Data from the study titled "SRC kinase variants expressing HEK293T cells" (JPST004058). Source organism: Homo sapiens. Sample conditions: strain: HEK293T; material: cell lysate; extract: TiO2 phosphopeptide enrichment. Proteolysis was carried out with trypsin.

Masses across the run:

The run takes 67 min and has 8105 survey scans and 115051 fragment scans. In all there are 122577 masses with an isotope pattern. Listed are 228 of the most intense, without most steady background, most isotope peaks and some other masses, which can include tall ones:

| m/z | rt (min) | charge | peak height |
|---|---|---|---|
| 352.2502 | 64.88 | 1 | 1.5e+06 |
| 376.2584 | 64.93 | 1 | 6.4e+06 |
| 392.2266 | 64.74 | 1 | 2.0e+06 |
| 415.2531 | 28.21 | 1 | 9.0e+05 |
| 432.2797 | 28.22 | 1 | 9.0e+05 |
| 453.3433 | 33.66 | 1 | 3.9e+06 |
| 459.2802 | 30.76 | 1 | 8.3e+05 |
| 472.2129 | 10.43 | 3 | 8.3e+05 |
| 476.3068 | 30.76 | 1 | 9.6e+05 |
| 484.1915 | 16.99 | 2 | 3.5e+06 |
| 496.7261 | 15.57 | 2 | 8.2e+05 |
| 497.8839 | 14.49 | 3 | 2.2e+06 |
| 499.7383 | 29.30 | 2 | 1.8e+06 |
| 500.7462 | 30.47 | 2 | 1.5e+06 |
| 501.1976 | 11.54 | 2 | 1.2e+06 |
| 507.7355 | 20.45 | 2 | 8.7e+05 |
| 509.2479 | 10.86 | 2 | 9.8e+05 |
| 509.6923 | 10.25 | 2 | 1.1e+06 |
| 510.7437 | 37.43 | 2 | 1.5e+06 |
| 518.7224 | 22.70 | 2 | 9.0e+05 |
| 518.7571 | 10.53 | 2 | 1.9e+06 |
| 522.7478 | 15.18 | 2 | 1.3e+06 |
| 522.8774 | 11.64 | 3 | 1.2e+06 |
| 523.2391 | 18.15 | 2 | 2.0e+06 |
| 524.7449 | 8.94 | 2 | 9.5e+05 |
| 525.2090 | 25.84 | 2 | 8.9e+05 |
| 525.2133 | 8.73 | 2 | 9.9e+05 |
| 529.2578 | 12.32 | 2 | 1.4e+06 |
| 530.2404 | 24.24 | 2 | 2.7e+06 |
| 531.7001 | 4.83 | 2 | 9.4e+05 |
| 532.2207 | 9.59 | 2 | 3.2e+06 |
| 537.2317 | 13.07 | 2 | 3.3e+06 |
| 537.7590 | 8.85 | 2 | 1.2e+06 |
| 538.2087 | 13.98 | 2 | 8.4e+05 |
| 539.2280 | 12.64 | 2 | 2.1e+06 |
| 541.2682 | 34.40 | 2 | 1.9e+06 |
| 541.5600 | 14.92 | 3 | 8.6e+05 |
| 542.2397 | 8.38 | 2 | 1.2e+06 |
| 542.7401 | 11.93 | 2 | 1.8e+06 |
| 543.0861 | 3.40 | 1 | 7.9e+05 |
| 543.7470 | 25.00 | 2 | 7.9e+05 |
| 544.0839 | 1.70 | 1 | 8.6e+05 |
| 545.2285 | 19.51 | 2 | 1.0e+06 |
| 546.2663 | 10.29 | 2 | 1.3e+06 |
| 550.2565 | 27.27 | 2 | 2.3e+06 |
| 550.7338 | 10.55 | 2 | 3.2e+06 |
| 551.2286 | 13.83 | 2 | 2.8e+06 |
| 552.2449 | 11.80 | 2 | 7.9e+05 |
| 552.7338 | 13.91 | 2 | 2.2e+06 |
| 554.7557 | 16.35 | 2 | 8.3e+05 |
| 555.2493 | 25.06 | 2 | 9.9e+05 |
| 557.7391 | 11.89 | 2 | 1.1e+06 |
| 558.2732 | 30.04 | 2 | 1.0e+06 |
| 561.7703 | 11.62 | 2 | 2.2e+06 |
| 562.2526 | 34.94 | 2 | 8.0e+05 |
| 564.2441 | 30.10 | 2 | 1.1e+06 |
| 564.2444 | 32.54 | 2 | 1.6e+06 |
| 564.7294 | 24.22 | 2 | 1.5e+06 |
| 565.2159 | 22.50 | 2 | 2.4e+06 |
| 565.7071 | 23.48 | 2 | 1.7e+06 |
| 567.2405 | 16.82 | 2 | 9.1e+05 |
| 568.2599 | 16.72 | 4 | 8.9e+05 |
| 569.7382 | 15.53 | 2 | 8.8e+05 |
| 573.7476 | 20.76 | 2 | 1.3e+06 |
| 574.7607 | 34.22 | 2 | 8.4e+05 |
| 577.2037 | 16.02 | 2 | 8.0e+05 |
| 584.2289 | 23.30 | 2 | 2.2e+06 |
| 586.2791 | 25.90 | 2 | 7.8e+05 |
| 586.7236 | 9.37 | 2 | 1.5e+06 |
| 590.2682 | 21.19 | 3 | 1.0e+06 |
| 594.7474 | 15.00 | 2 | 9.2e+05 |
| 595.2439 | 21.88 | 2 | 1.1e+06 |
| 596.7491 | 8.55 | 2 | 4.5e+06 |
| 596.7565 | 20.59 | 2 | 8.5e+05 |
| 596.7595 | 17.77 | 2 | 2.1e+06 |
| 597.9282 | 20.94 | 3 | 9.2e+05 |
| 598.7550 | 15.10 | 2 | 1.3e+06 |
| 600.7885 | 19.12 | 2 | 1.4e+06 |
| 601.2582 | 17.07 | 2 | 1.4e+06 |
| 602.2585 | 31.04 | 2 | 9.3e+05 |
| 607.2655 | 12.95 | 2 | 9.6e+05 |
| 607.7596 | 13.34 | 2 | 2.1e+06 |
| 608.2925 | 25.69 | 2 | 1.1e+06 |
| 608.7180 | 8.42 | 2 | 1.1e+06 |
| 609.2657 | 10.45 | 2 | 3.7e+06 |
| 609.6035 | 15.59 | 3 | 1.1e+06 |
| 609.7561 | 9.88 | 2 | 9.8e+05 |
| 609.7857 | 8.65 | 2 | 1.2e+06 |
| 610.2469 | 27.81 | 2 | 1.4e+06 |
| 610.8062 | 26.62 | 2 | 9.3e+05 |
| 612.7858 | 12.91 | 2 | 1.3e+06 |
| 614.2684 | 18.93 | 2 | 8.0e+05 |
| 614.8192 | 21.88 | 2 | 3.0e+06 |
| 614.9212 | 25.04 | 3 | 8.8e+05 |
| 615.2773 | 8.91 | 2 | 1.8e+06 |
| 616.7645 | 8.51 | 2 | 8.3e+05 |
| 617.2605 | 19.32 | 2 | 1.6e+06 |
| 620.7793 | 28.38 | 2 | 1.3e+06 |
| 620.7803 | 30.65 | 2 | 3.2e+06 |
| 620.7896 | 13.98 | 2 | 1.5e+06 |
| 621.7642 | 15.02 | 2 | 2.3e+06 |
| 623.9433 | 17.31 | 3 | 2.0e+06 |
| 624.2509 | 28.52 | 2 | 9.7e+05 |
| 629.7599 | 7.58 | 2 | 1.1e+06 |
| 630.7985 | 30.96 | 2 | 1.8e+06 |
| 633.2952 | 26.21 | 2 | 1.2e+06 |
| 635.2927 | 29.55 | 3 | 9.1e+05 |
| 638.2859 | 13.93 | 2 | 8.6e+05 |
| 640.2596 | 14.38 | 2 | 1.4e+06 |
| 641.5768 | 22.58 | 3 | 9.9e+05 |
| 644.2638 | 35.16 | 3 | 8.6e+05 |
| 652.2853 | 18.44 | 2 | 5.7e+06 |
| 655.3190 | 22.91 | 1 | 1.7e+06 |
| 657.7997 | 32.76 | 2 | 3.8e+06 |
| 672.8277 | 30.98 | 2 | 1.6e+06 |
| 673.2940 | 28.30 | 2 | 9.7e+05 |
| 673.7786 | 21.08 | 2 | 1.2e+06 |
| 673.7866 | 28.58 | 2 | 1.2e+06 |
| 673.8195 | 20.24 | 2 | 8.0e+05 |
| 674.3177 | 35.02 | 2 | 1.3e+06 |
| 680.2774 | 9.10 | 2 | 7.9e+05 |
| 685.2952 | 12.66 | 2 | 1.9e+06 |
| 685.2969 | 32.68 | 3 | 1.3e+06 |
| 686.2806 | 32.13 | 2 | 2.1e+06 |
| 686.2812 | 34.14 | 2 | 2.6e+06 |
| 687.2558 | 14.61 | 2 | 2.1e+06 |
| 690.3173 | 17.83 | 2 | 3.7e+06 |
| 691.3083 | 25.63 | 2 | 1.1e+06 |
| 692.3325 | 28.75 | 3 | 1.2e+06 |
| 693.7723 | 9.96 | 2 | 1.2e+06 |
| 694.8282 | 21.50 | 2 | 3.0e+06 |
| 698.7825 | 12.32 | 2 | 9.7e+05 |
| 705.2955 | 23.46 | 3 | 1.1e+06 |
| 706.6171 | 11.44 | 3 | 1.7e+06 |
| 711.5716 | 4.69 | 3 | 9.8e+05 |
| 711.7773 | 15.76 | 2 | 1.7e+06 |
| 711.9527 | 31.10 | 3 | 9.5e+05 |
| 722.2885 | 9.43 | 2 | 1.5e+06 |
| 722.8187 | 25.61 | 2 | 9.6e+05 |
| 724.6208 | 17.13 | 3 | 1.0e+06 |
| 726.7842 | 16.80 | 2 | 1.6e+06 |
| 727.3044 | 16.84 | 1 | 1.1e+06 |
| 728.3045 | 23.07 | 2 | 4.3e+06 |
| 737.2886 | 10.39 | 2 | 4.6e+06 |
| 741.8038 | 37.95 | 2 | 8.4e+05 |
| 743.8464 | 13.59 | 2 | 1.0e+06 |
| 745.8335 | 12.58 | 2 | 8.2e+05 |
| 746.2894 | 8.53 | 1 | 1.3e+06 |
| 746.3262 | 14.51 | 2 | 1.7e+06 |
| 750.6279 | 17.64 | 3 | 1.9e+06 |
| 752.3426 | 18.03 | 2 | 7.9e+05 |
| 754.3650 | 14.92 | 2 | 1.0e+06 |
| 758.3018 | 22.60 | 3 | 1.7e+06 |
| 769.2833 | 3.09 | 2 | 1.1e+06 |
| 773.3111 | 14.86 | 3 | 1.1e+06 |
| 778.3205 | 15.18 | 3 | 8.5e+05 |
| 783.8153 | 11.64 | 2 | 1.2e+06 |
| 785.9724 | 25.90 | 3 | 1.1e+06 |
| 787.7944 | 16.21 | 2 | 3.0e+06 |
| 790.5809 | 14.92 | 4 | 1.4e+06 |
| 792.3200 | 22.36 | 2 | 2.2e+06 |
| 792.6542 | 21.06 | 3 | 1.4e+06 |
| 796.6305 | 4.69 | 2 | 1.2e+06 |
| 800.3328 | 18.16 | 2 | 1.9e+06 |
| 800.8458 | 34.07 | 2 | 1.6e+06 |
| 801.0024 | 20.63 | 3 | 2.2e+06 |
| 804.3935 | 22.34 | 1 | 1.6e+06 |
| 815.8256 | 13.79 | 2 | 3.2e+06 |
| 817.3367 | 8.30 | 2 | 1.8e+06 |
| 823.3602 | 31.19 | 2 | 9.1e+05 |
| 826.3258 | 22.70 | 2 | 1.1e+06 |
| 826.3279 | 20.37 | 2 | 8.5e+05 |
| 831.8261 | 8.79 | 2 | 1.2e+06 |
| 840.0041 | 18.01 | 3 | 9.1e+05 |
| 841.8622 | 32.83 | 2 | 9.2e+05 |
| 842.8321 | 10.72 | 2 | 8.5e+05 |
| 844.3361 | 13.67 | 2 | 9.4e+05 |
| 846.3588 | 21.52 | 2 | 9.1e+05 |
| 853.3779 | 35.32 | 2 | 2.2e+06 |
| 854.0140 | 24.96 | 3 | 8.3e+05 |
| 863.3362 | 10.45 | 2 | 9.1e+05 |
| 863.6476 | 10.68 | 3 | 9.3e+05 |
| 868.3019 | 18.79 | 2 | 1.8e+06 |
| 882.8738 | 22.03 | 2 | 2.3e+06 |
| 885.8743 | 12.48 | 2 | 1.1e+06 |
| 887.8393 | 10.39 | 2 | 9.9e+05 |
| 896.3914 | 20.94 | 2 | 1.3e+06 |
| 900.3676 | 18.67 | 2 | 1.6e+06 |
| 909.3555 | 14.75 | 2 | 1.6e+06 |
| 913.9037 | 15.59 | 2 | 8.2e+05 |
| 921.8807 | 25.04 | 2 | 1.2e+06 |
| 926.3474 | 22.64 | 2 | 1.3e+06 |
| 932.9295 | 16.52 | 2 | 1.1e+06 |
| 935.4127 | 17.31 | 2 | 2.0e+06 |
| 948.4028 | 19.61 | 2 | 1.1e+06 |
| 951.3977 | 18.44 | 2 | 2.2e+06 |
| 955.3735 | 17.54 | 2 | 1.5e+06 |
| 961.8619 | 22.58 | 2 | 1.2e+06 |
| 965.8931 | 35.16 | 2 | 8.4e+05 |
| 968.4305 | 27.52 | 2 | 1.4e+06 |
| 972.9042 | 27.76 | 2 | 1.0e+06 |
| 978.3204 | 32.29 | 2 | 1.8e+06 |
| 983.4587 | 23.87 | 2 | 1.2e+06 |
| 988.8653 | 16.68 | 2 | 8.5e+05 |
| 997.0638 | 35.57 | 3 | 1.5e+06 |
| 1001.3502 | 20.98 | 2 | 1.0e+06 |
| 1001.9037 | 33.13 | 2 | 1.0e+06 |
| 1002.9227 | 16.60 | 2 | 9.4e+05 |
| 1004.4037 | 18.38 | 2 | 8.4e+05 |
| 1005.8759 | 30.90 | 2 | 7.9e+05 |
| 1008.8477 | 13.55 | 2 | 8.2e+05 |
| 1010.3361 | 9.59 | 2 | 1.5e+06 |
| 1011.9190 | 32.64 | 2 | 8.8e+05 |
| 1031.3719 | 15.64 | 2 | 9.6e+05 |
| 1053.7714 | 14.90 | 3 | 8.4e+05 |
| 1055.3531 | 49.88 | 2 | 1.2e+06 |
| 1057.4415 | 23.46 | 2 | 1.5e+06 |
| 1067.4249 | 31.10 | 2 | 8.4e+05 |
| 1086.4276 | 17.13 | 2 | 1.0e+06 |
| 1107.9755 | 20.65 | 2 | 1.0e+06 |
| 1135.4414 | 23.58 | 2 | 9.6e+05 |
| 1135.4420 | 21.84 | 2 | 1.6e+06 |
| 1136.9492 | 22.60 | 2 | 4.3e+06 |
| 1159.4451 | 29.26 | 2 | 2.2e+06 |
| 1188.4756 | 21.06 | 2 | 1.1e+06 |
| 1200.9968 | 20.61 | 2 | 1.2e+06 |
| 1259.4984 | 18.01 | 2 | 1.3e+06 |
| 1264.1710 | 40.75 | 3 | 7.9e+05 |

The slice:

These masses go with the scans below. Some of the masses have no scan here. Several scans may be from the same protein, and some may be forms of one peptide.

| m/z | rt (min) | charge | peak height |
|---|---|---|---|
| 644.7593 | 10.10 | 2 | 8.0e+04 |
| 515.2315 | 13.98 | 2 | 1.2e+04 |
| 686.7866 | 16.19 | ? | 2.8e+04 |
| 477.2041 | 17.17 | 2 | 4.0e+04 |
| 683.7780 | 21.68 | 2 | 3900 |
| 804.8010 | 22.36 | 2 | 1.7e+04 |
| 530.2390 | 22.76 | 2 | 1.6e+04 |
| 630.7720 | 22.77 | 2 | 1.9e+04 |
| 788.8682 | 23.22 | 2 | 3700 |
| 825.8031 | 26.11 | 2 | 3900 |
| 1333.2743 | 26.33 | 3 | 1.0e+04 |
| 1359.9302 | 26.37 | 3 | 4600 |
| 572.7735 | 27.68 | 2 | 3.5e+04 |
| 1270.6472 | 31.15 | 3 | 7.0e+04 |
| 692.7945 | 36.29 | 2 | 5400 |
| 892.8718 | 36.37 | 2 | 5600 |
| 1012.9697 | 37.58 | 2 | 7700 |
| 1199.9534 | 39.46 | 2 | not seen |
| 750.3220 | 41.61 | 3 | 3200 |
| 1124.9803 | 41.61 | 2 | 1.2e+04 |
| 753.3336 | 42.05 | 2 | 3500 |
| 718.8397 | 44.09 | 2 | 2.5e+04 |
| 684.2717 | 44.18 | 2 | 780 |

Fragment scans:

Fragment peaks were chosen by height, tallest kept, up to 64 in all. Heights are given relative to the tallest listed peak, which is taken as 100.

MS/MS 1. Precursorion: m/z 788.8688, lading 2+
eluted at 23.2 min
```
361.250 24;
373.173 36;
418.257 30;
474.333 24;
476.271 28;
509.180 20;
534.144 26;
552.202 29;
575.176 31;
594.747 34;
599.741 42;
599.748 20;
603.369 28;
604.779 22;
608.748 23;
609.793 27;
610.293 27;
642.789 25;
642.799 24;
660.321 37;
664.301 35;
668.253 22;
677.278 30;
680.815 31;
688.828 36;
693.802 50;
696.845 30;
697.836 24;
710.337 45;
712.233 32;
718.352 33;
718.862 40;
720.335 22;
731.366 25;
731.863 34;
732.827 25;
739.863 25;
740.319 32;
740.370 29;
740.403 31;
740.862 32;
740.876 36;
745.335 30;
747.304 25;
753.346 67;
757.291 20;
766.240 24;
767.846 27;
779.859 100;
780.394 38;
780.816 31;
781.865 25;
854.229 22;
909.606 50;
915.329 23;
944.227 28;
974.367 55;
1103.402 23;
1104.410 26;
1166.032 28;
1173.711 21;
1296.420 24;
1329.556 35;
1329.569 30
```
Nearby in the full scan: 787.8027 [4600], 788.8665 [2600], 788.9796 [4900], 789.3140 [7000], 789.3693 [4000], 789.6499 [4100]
Explained peaks: y3 (361.250); y4 (474.333); b9^2 (552.202); b10-18^2 (599.741); y5 (603.369); b10^2 (608.748); y9^2 (609.793); y9^2 13C (610.293); y10^2 (660.321); y11^2 (688.828); y12^2 (753.346); parent-18^2 (779.859); b8 (974.367); b9 (1103.402); b9 13C (1104.410); b11 (1329.569)
Putative peptide: AEGTTY[+79.9663]RDELLTK
P(correct): 99%
Next best: n/a

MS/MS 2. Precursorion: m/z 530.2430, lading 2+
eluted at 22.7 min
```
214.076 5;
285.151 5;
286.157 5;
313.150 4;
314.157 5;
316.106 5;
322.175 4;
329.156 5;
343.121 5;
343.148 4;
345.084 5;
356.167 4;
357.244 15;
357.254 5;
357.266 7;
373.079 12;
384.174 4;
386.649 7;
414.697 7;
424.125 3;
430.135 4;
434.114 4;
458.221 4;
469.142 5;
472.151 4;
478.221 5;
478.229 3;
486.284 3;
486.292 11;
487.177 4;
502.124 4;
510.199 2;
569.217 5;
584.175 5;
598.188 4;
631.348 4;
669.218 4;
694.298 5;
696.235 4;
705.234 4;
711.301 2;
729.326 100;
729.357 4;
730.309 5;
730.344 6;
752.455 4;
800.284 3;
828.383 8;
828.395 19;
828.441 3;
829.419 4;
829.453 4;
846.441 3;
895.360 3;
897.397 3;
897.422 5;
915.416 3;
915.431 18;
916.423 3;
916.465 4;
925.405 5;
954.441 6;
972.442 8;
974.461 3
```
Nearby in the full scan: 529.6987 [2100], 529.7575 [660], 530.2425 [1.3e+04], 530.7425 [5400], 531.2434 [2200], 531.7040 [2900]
Explained peaks: b4-18 (313.150); int. Y[+79.9663]E-28 (345.084); y3 (357.254); int. Y[+79.9663]E (373.079); y6^2 (414.697); int. SVY[+79.9663] (430.135); y7^2 (458.221); int. VY[+79.9663]E (472.151); y8-17^2 (478.221); y4 (486.292); y5-18 (711.301); y5 (729.326); b7 (800.284); y6 (828.395); b8-18 (895.360); y7-18 (897.422); y7 (915.416); y7 13C (916.423); y8-18 (954.441); y8 (972.442)
Putative peptide: SGSVY[+79.9663]EPLK
P(correct): 99%
Next best: n/a

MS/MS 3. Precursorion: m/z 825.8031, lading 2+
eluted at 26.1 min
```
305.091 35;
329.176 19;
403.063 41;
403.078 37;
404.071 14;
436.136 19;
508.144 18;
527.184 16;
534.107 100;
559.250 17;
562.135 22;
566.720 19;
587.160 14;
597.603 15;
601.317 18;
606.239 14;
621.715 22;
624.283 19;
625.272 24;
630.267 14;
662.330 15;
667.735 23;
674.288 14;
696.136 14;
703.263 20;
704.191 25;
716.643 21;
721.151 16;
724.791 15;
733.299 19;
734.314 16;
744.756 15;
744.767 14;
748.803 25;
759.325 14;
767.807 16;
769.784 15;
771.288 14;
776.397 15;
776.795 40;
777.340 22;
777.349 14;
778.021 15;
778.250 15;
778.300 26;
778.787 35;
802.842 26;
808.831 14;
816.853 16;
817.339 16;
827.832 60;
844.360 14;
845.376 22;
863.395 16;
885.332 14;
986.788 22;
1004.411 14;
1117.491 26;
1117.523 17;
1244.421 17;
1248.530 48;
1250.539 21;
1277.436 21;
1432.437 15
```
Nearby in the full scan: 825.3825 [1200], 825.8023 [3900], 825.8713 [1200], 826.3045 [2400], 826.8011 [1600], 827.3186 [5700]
Explained peaks: y3-98 (305.091); y3 (403.063); y4 (534.107); b9^2 (559.250); b12^2 (733.299); b8 (1004.411); b9 (1117.491); b10 (1248.530)
Putative peptide: SLENRDEC[+57.0215]LMC[+57.0215]GS[+79.9663]
P(correct): 50%
Next best: n/a

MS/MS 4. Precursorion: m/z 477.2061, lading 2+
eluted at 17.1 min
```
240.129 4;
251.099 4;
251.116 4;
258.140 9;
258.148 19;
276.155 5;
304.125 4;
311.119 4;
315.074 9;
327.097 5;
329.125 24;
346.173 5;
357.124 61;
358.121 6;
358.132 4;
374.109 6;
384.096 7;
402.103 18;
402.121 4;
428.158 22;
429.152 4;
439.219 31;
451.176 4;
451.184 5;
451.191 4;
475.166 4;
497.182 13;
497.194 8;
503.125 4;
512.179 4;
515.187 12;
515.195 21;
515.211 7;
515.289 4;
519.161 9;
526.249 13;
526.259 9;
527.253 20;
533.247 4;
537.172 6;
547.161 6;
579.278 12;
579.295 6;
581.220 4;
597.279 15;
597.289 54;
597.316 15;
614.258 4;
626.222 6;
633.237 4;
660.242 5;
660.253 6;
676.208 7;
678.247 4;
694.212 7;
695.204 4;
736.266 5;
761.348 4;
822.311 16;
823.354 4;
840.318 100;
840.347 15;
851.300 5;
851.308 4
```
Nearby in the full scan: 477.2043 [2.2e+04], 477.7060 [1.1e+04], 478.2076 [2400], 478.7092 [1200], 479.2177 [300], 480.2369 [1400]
Explained peaks: y2-18 (258.148); y2 (276.155); int. Y[+79.9663]A (315.074); a2 (329.125); b2 (357.124); int. Y[+79.9663]AS-18 (384.096); int. Y[+79.9663]AS (402.103); b3 (428.158); y3 (439.219); int. ASYE (451.184); b4-18 (497.182); b4 (515.187); y4 (526.249); y5-18 (579.278); y5 (597.289); b5-18 (660.242); b5 (678.247); y6-18 (822.311); y6 (840.318)
Putative peptide: LY[+79.9663]ASYEK
P(correct): 99%
Next best: n/a

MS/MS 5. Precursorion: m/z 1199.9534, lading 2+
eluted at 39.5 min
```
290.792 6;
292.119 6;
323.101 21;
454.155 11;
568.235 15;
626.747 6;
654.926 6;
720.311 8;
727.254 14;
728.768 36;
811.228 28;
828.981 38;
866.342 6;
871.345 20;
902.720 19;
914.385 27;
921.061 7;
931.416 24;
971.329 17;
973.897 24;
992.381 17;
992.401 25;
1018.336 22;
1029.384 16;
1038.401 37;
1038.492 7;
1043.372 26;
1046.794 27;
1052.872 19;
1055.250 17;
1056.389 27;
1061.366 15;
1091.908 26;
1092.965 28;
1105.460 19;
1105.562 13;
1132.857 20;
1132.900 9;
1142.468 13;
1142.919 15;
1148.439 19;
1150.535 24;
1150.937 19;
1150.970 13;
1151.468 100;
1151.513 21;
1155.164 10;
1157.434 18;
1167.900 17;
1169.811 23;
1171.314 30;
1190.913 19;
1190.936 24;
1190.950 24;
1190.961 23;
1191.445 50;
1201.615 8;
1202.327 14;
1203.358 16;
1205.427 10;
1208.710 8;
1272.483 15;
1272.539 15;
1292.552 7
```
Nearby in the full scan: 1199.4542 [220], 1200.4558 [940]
Explained peaks: nothing assigned
Putative peptide: none found

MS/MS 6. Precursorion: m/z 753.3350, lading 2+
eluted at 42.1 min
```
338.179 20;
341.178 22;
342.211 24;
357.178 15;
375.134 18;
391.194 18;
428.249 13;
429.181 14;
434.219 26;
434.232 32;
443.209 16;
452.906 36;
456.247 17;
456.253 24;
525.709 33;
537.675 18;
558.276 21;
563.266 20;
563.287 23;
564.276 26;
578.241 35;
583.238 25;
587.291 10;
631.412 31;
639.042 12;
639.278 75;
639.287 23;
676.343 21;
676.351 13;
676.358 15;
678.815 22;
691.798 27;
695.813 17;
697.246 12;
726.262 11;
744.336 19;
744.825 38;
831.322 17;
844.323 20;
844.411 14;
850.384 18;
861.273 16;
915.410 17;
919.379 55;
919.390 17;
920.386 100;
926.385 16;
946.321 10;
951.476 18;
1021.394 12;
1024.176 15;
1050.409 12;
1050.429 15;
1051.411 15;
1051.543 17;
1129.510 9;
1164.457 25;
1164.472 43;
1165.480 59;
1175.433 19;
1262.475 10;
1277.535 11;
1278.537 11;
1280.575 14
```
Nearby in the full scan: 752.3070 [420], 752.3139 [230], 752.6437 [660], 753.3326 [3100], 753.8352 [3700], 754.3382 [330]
Explained peaks: a4 (428.249); y4 (434.219); b4 (456.247); y8^2 (525.709); y5 (563.266); b5 (587.291); y10^2 (639.278); y6 (676.351); y11^2 (695.813); parent-18^2 (744.336); parent-17^2 (744.825); y7 (919.379); b7-17 (926.385); y8 (1050.429); y9 (1164.457); y10 (1277.535); y10 13C (1278.537)
Putative peptide: DLLNMY[+79.9663]IETEGK
P(correct): 99%
Next best: n/a

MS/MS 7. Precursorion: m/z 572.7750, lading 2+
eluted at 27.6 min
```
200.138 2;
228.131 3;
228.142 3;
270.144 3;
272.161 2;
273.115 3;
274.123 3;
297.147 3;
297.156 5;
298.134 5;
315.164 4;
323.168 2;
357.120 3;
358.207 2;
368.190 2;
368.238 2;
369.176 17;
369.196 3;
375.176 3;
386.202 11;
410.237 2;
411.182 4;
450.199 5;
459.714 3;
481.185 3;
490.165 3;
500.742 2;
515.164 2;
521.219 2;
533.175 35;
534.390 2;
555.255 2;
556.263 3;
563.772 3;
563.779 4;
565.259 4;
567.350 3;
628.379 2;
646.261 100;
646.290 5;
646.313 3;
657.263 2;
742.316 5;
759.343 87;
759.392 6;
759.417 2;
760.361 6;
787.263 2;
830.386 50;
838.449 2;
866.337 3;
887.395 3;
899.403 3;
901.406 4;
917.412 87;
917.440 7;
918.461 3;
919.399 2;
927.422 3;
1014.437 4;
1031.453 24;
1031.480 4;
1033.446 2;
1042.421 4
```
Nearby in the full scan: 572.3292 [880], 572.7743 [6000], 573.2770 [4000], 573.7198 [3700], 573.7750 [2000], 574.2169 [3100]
Explained peaks: a2 (200.138); b2 (228.131); int. SAI (272.161); b3-18 (297.156); b3 (315.164); int. IY[+79.9663] (357.120); a4 (358.207); b4-18 (368.190); b4-17 (369.176); b4 (386.202); y7-18^2 (450.199); y3-18 (515.164); y3 (533.175); parent-18^2 (563.772); y4 (646.261); y5-17 (742.316); y5 (759.343); y6 (830.386); y7-18 (899.403); y7 (917.412); y8 (1031.453)
Putative peptide: LNSAIIY[+79.9663]DR
P(correct): 99%
Next best: n/a

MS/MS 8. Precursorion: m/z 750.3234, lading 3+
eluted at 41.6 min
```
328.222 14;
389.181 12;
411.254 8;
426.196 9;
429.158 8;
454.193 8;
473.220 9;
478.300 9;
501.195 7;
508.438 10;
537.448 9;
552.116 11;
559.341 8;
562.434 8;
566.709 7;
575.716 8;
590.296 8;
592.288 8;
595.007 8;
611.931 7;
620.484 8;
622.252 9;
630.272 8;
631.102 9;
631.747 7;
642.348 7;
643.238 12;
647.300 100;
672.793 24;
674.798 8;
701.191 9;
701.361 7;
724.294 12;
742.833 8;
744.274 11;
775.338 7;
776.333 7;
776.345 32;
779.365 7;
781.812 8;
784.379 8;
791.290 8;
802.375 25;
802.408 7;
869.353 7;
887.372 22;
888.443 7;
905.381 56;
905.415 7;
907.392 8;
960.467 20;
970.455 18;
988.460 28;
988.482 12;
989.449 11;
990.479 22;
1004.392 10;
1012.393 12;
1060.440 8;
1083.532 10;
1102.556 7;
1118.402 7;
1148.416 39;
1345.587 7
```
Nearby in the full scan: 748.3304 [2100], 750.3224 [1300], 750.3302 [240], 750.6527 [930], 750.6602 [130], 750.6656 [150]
Explained peaks: b3 (328.222); y10-18^2 (622.252); y6-17 (630.272); y6 (647.300); y11^2 (724.294); y7 (776.345); y12^2 (781.812); b7-18 (784.379); b7 (802.375); y8-18 (887.372); y8 (905.381); a8 (960.467); b8-18 (970.455); b8 (988.460); b9-18 (1083.532); y9 (1148.416)
Putative peptide: LLTETEDWLY[+79.9663]EEGEDQAK
P(correct): 90%
Next best: n/a

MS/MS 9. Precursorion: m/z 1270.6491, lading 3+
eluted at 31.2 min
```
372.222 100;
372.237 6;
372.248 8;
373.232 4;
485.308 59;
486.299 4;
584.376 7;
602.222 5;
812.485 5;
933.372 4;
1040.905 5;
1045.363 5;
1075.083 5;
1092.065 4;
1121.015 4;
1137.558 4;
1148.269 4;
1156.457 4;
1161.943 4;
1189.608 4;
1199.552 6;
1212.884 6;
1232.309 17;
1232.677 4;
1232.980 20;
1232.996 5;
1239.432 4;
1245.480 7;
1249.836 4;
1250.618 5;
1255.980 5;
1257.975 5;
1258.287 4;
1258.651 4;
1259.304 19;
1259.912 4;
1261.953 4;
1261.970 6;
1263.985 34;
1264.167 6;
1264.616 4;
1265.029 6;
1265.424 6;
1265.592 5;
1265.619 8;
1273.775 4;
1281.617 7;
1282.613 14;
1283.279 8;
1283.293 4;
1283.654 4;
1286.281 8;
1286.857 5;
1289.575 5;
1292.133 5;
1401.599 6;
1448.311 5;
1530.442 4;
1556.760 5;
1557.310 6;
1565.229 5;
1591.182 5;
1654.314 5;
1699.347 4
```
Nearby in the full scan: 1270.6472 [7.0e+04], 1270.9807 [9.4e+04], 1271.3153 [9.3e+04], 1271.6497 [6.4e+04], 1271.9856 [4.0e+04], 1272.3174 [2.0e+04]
Explained peaks: nothing assigned
Putative peptide: no peptide assigned

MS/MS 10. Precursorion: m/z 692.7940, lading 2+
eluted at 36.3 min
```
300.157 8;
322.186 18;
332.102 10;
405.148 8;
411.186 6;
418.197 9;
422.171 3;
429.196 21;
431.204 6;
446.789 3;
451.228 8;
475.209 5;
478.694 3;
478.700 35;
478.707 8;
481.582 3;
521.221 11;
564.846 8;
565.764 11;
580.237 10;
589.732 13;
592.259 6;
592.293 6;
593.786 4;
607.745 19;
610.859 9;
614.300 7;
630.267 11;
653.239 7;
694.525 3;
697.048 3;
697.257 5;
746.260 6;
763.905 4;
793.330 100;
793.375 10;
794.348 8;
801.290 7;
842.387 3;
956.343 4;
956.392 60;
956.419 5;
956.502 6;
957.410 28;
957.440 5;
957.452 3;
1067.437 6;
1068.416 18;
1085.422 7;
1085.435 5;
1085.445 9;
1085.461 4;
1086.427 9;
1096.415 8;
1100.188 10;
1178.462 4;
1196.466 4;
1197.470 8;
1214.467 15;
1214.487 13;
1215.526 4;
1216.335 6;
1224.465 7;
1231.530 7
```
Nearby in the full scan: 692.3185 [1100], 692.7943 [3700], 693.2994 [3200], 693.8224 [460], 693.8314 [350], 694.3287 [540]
Explained peaks: b3 (300.157); y2 (322.186); b4-18 (411.186); b4 (429.196); y3 (451.228); y6^2 (478.700); int. VEEY (521.221); b5 (592.259); y8^2 (607.745); y5 (793.330); y6 (956.392); y7-18 (1067.437); y7-17 (1068.416); y7 (1085.435); y8-18 (1196.466); y8-17 (1197.470); y8 (1214.467)
Putative peptide: AVEEYVY[+79.9663]EFR
P(correct): 98%
Next best: n/a

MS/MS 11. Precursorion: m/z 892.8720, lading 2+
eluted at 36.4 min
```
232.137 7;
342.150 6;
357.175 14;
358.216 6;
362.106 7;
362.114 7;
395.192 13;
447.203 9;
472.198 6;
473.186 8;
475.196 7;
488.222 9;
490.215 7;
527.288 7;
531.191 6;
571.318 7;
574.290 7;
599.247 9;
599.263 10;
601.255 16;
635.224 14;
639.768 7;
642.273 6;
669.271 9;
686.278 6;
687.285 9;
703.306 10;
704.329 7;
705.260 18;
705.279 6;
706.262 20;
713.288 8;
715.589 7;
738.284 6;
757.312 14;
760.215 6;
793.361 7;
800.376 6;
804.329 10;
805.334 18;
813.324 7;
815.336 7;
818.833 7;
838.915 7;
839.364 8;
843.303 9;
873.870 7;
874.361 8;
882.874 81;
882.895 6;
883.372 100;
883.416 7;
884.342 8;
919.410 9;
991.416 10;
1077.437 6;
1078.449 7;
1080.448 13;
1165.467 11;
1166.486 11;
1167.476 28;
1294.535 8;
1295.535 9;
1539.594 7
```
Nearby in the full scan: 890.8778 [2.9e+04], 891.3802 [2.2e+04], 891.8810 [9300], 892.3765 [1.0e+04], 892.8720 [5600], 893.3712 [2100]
Explained peaks: nothing assigned
Putative peptide: no confident match

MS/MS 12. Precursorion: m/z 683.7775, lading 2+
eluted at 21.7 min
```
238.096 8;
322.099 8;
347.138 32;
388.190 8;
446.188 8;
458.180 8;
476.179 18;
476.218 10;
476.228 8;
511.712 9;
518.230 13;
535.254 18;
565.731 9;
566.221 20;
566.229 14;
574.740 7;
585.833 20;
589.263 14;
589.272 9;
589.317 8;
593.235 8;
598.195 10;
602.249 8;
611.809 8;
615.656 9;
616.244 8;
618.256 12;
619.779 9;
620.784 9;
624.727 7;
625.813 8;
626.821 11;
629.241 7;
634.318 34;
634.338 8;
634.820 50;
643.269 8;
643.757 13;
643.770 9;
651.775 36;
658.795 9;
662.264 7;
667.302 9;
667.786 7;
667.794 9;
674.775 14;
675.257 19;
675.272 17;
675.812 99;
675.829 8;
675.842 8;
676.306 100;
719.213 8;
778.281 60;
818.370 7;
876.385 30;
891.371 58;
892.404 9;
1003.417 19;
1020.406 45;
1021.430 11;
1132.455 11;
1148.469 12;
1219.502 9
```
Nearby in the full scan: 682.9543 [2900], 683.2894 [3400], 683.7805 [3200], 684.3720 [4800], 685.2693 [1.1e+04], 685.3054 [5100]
Explained peaks: b3 (347.138); y6^2 (446.188); b4 (476.179); y4-17 (518.230); y4 (535.254); y8-18^2 (565.731); y8-17^2 (566.221); y8^2 (574.740); b5 (589.263); parent-64^2 (651.775); parent-18^2 (674.775); parent-17^2 (675.257); parent-18^2 13C (675.272); y5 (778.281); y6 (891.371); y7 (1020.406); y8 (1148.469); y9 (1219.502)
Putative peptide: M[+15.9949]AQELY[+79.9663]MEQK
P(correct): 99%
Next best: n/a

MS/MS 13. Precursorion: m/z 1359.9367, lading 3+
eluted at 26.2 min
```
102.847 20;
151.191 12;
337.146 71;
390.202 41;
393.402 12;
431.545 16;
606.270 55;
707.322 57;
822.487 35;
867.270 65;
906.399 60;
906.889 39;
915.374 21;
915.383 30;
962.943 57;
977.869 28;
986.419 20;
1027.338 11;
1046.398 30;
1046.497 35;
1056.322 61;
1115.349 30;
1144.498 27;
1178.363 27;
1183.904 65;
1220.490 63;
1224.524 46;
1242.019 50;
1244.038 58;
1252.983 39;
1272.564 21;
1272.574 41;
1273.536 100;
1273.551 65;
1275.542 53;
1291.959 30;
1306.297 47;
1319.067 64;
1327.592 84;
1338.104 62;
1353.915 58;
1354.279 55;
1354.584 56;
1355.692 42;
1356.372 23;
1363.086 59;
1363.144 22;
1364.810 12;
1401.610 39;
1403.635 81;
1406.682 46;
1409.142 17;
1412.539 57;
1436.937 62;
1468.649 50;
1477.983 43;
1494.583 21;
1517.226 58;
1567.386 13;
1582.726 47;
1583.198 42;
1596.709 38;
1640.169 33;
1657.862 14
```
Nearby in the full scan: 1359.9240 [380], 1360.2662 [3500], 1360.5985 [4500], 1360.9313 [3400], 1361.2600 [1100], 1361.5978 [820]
Explained peaks: y3 (390.202); y5 (606.270); y6 (707.322); b8 (915.383); b9 (986.419); y9 (1046.497); b11 (1144.498); b12 (1272.564); parent-18^3 (1353.915); parent-17^3 (1354.279); y25^2 (1403.635); b15 (1596.709)
Putative peptide: NVQQDNSEAGTQPQVQTDAQQTSQS[+79.9663]PPSPELTSEENK
P(correct): 55%
Next best: NVQQDNSEAGTQPQVQTDAQQTSQSPPS[+79.9663]PELTSEENK (confidence 20%); NVQQDNSEAGTQPQVQTDAQQTS[+79.9663]QSPPSPELTSEENK (confidence 10%)
The fragments leave the site open.

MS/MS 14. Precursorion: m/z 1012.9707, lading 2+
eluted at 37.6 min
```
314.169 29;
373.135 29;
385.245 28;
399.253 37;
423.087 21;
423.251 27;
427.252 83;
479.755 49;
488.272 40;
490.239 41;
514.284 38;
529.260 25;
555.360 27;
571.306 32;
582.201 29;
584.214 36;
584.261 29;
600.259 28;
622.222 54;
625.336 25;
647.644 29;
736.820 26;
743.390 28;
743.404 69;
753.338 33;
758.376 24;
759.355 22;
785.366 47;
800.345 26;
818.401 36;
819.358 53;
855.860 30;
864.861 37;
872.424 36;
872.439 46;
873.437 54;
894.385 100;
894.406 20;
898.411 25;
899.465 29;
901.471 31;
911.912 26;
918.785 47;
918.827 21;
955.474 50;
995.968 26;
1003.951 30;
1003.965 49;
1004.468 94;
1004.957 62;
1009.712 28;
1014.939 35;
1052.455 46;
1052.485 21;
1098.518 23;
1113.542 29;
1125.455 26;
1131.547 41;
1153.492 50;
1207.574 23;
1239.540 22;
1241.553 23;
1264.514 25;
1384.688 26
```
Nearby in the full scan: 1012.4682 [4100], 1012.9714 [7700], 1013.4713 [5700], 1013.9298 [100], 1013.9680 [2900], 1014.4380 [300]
Explained peaks: b4 (427.252); b5 (514.284); b7 (743.390); y14-17^2 (855.860); b8 (872.439); y6 (894.385); y15-18^2 (911.912); b9-18 (955.474); parent-18^2 (1003.965); parent-18^2 13C (1004.468); y8 (1052.455); b11-18 (1113.542); b11 (1131.547); y9 (1153.492); y10-18 (1264.514)
Putative peptide: AIIESQTETGTPY[+79.9663]MLYK
P(correct): 80%
Next best: AIIESQTETGTPYMLY[+79.9663]K (confidence 5%)
The fragments leave the site open.

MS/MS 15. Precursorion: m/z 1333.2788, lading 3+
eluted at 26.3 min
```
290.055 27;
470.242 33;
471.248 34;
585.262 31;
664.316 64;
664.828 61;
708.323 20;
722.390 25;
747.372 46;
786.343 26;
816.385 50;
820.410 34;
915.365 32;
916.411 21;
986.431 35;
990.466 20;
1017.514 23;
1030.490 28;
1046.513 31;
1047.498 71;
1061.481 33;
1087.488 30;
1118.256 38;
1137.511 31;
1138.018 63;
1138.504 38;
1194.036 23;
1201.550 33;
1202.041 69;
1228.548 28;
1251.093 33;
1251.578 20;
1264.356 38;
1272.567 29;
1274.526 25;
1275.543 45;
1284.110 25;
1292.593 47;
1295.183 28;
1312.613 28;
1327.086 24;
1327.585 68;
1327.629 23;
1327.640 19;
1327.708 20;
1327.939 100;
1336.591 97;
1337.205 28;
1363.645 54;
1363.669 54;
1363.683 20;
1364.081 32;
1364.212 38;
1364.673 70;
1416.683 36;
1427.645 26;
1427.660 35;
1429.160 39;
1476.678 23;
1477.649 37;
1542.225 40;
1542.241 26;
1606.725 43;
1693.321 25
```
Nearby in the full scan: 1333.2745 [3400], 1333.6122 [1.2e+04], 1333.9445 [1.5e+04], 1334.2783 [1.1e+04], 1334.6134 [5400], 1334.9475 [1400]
Explained peaks: b4 (470.242); b5 (585.262); y12^2 (664.316); b7 (786.343); y7 (820.410); b8 (915.365); b9 (986.431); y9 (1046.513); y21^2 (1137.511); y21^2 13C (1138.018); y22^2 (1201.550); y22^2 13C (1202.041); y23^2 (1251.093); b12 (1272.567); parent-17^3 (1327.585); y12 (1327.640); y25^2 (1363.645); y26^2 (1427.660); y29^2 (1542.225); y30^2 (1606.725)
Putative peptide: NVQQDNSEAGTQPQVQTDAQQTSQSPPSPELTSEENK
P(correct): 90%
Next best: n/a

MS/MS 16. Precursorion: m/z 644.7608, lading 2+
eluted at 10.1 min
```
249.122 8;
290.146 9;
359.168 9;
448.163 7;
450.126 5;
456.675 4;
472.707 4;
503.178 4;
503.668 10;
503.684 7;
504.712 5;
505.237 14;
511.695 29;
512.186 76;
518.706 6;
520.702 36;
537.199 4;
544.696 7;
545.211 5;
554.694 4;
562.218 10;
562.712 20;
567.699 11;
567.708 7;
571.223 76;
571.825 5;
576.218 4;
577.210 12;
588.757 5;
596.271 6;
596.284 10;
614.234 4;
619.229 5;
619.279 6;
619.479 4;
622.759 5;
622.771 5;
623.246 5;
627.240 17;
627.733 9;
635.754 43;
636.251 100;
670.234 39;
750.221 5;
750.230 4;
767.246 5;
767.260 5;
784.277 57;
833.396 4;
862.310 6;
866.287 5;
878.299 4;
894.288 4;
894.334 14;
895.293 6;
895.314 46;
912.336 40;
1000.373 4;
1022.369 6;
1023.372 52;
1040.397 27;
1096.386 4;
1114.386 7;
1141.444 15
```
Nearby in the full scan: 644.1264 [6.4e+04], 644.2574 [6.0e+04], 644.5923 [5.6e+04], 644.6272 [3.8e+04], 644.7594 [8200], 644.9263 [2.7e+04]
Explained peaks: b2 (249.122); y2 (290.146); b3-18 (359.168); y6-17^2 (448.163); y6^2 (456.675); b4 (505.237); y7-18^2 (511.695); y7-17^2 (512.186); y7^2 (520.702); y8-18^2 (562.218); y8-17^2 (562.712); y8^2 (571.223); b5 (619.279); parent-18^2 (635.754); parent-17^2 (636.251); y4 (670.234); y5-17 (767.246); y5 (784.277); b6 (862.310); y6-18 (894.334); y6-17 (895.314); y6 (912.336); y7-18 (1022.369); y7-17 (1023.372); y7 (1040.397); b8-18 (1096.386); b8 (1114.386); y8 (1141.444)
Putative peptide: FTQQNY[+79.9663]HDR
P(correct): 99%
Next best: n/a

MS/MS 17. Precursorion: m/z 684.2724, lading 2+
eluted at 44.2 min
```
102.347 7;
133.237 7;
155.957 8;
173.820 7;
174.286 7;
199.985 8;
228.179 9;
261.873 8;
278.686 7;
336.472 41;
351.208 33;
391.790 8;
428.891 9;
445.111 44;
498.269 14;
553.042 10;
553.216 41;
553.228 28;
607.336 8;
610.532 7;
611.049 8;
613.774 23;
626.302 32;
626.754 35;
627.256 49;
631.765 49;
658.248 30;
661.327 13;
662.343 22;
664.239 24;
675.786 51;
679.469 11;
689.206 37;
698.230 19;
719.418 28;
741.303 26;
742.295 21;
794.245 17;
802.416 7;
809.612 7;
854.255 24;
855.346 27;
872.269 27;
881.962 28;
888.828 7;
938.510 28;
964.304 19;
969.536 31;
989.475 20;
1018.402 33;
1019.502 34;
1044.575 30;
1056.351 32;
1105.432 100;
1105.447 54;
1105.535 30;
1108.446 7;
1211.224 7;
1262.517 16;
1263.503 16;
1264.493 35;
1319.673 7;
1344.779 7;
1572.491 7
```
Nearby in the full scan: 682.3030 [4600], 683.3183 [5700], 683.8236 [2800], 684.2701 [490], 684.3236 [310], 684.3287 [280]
Explained peaks: y3 (351.208); y4 (498.269); y8^2 (553.228); y9^2 (626.754); y9^2 13C (627.256); y5 (741.303); y6 (855.346); y7 (1018.402); b8-18 (1056.351); y8 (1105.432)
Putative peptide: DFSYNY[+79.9663]FGFK
P(correct): 95%
Next best: n/a

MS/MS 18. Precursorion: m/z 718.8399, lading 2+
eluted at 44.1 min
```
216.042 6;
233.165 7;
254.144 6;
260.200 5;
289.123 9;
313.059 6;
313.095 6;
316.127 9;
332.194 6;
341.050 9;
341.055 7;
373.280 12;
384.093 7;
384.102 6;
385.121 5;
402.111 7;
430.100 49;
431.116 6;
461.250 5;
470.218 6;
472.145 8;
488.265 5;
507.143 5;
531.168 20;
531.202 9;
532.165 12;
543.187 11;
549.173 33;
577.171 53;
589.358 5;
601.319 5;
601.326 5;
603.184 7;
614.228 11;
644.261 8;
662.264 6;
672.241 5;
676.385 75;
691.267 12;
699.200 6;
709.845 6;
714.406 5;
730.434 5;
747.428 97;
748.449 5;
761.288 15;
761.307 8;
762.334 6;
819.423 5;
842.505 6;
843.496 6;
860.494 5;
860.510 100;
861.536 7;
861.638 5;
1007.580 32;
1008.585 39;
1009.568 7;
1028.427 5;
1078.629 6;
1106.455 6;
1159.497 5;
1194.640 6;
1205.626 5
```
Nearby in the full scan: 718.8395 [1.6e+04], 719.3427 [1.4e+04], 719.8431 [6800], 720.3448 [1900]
Explained peaks: a1 (216.042); y2 (260.200); b2-18 (341.055); y3 (373.280); a3 (402.111); b3 (430.100); a4 (549.173); b4 (577.171); y5 (589.358); b5-18 (672.241); y6 (676.385); parent-18^2 (709.845); y7 (747.428); b6 (761.288); y8-18 (842.505); y8-17 (843.496); y8 (860.510); y9 (1007.580); y9 13C (1008.585); y10 (1078.629)
Putative peptide: Y[+79.9663]DAFLASESLIK
P(correct): 99%
Next best: n/a

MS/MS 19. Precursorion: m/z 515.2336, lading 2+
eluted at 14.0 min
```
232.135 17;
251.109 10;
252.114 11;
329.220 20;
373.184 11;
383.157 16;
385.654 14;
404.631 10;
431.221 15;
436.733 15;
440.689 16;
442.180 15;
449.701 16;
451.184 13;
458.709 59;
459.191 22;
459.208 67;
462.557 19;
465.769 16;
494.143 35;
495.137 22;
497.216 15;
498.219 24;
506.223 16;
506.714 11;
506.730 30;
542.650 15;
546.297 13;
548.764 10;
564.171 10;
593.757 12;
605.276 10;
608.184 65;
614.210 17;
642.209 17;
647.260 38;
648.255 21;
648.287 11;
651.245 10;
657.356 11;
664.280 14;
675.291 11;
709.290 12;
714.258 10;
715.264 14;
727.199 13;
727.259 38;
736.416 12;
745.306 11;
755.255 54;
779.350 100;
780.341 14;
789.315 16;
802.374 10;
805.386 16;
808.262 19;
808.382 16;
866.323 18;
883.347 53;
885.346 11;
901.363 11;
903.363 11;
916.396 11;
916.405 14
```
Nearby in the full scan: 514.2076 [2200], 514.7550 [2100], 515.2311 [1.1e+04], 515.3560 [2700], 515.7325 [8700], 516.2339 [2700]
Explained peaks: b6^2 (442.180); y6^2 (458.709); y6^2 13C (459.208); b3 (494.143); int. HY[+79.9663]N (495.137); parent-18^2 (506.223); parent-17^2 (506.714); b4 (608.184); int. HY[+79.9663]NF (642.209); a5 (727.259); b5 (755.255); y5 (779.350); b6-17 (866.323); b6 (883.347); y6 (916.405)
Putative peptide: [+42.0106]-AHY[+79.9663]NFKK
P(correct): 99%
Next best: n/a

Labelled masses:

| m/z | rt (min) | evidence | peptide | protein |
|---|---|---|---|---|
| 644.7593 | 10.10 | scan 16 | FTQQNY[+79.9663]HDR | GTPBP4 |
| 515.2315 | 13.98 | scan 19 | [+42.0106]-AHY[+79.9663]NFKK | GTPBP4 |
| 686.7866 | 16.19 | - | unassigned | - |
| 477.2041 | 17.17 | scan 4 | LY[+79.9663]ASYEK | RRM1 |
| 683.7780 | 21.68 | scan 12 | M[+15.9949]AQELY[+79.9663]MEQK | EIF3B |
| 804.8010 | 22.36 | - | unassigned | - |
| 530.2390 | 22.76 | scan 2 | SGSVY[+79.9663]EPLK | PHKB |
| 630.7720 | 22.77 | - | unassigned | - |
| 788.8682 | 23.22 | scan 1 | AEGTTY[+79.9663]RDELLTK | AP3D1 |
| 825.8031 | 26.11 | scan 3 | SLENRDEC[+57.0215]LMC[+57.0215]GS[+79.9663] (only a guess) | RRM1, if the peptide is right |
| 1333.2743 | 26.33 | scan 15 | NVQQDNSEAGTQPQVQTDAQQTSQSPPSPELTSEENK | HSPH1 |
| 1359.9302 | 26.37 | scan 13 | NVQQDNSEAGTQPQVQTDAQQTSQS[+79.9663]PPSPELTSEENK (site uncertain) | HSPH1 |
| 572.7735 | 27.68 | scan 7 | LNSAIIY[+79.9663]DR | RRM1 |
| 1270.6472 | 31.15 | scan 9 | unassigned | - |
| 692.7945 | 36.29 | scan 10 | AVEEYVY[+79.9663]EFR | HSPH1 |
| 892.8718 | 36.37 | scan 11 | unassigned | - |
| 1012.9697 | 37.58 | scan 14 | AIIESQTETGTPY[+79.9663]MLYK (site uncertain) | RRM1 |
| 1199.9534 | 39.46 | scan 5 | unassigned | - |
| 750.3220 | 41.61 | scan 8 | LLTETEDWLY[+79.9663]EEGEDQAK | HSPH1 |
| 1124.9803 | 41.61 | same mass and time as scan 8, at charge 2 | LLTETEDWLY[+79.9663]EEGEDQAK | HSPH1 |
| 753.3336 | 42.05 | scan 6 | DLLNMY[+79.9663]IETEGK | HSPH1 |
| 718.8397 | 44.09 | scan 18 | Y[+79.9663]DAFLASESLIK | RPL10A |
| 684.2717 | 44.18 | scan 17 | DFSYNY[+79.9663]FGFK | RRM1 |

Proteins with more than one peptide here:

- Scans 4, 7, 14 and 17: 4 peptides of Ribonucleoside-diphosphate reductase large subunit (RRM1, P23921). These scans cover residues 131-149, 370-376 and 392-408 of its 792 residues. Scan 3 may belong here too.
- Scans 6, 8, 10, 13 and 15: 4 peptides of Heat shock protein 105 kDa (HSPH1, Q92598). These scans cover residues 530-566, 609-620, 637-646 and 668-685 of its 858 residues.
- Scans 16 and 19: 2 peptides of GTP-binding protein 4 (GTPBP4, Q9BZE4). These scans cover residues 2-8 and 53-61 of its 634 residues.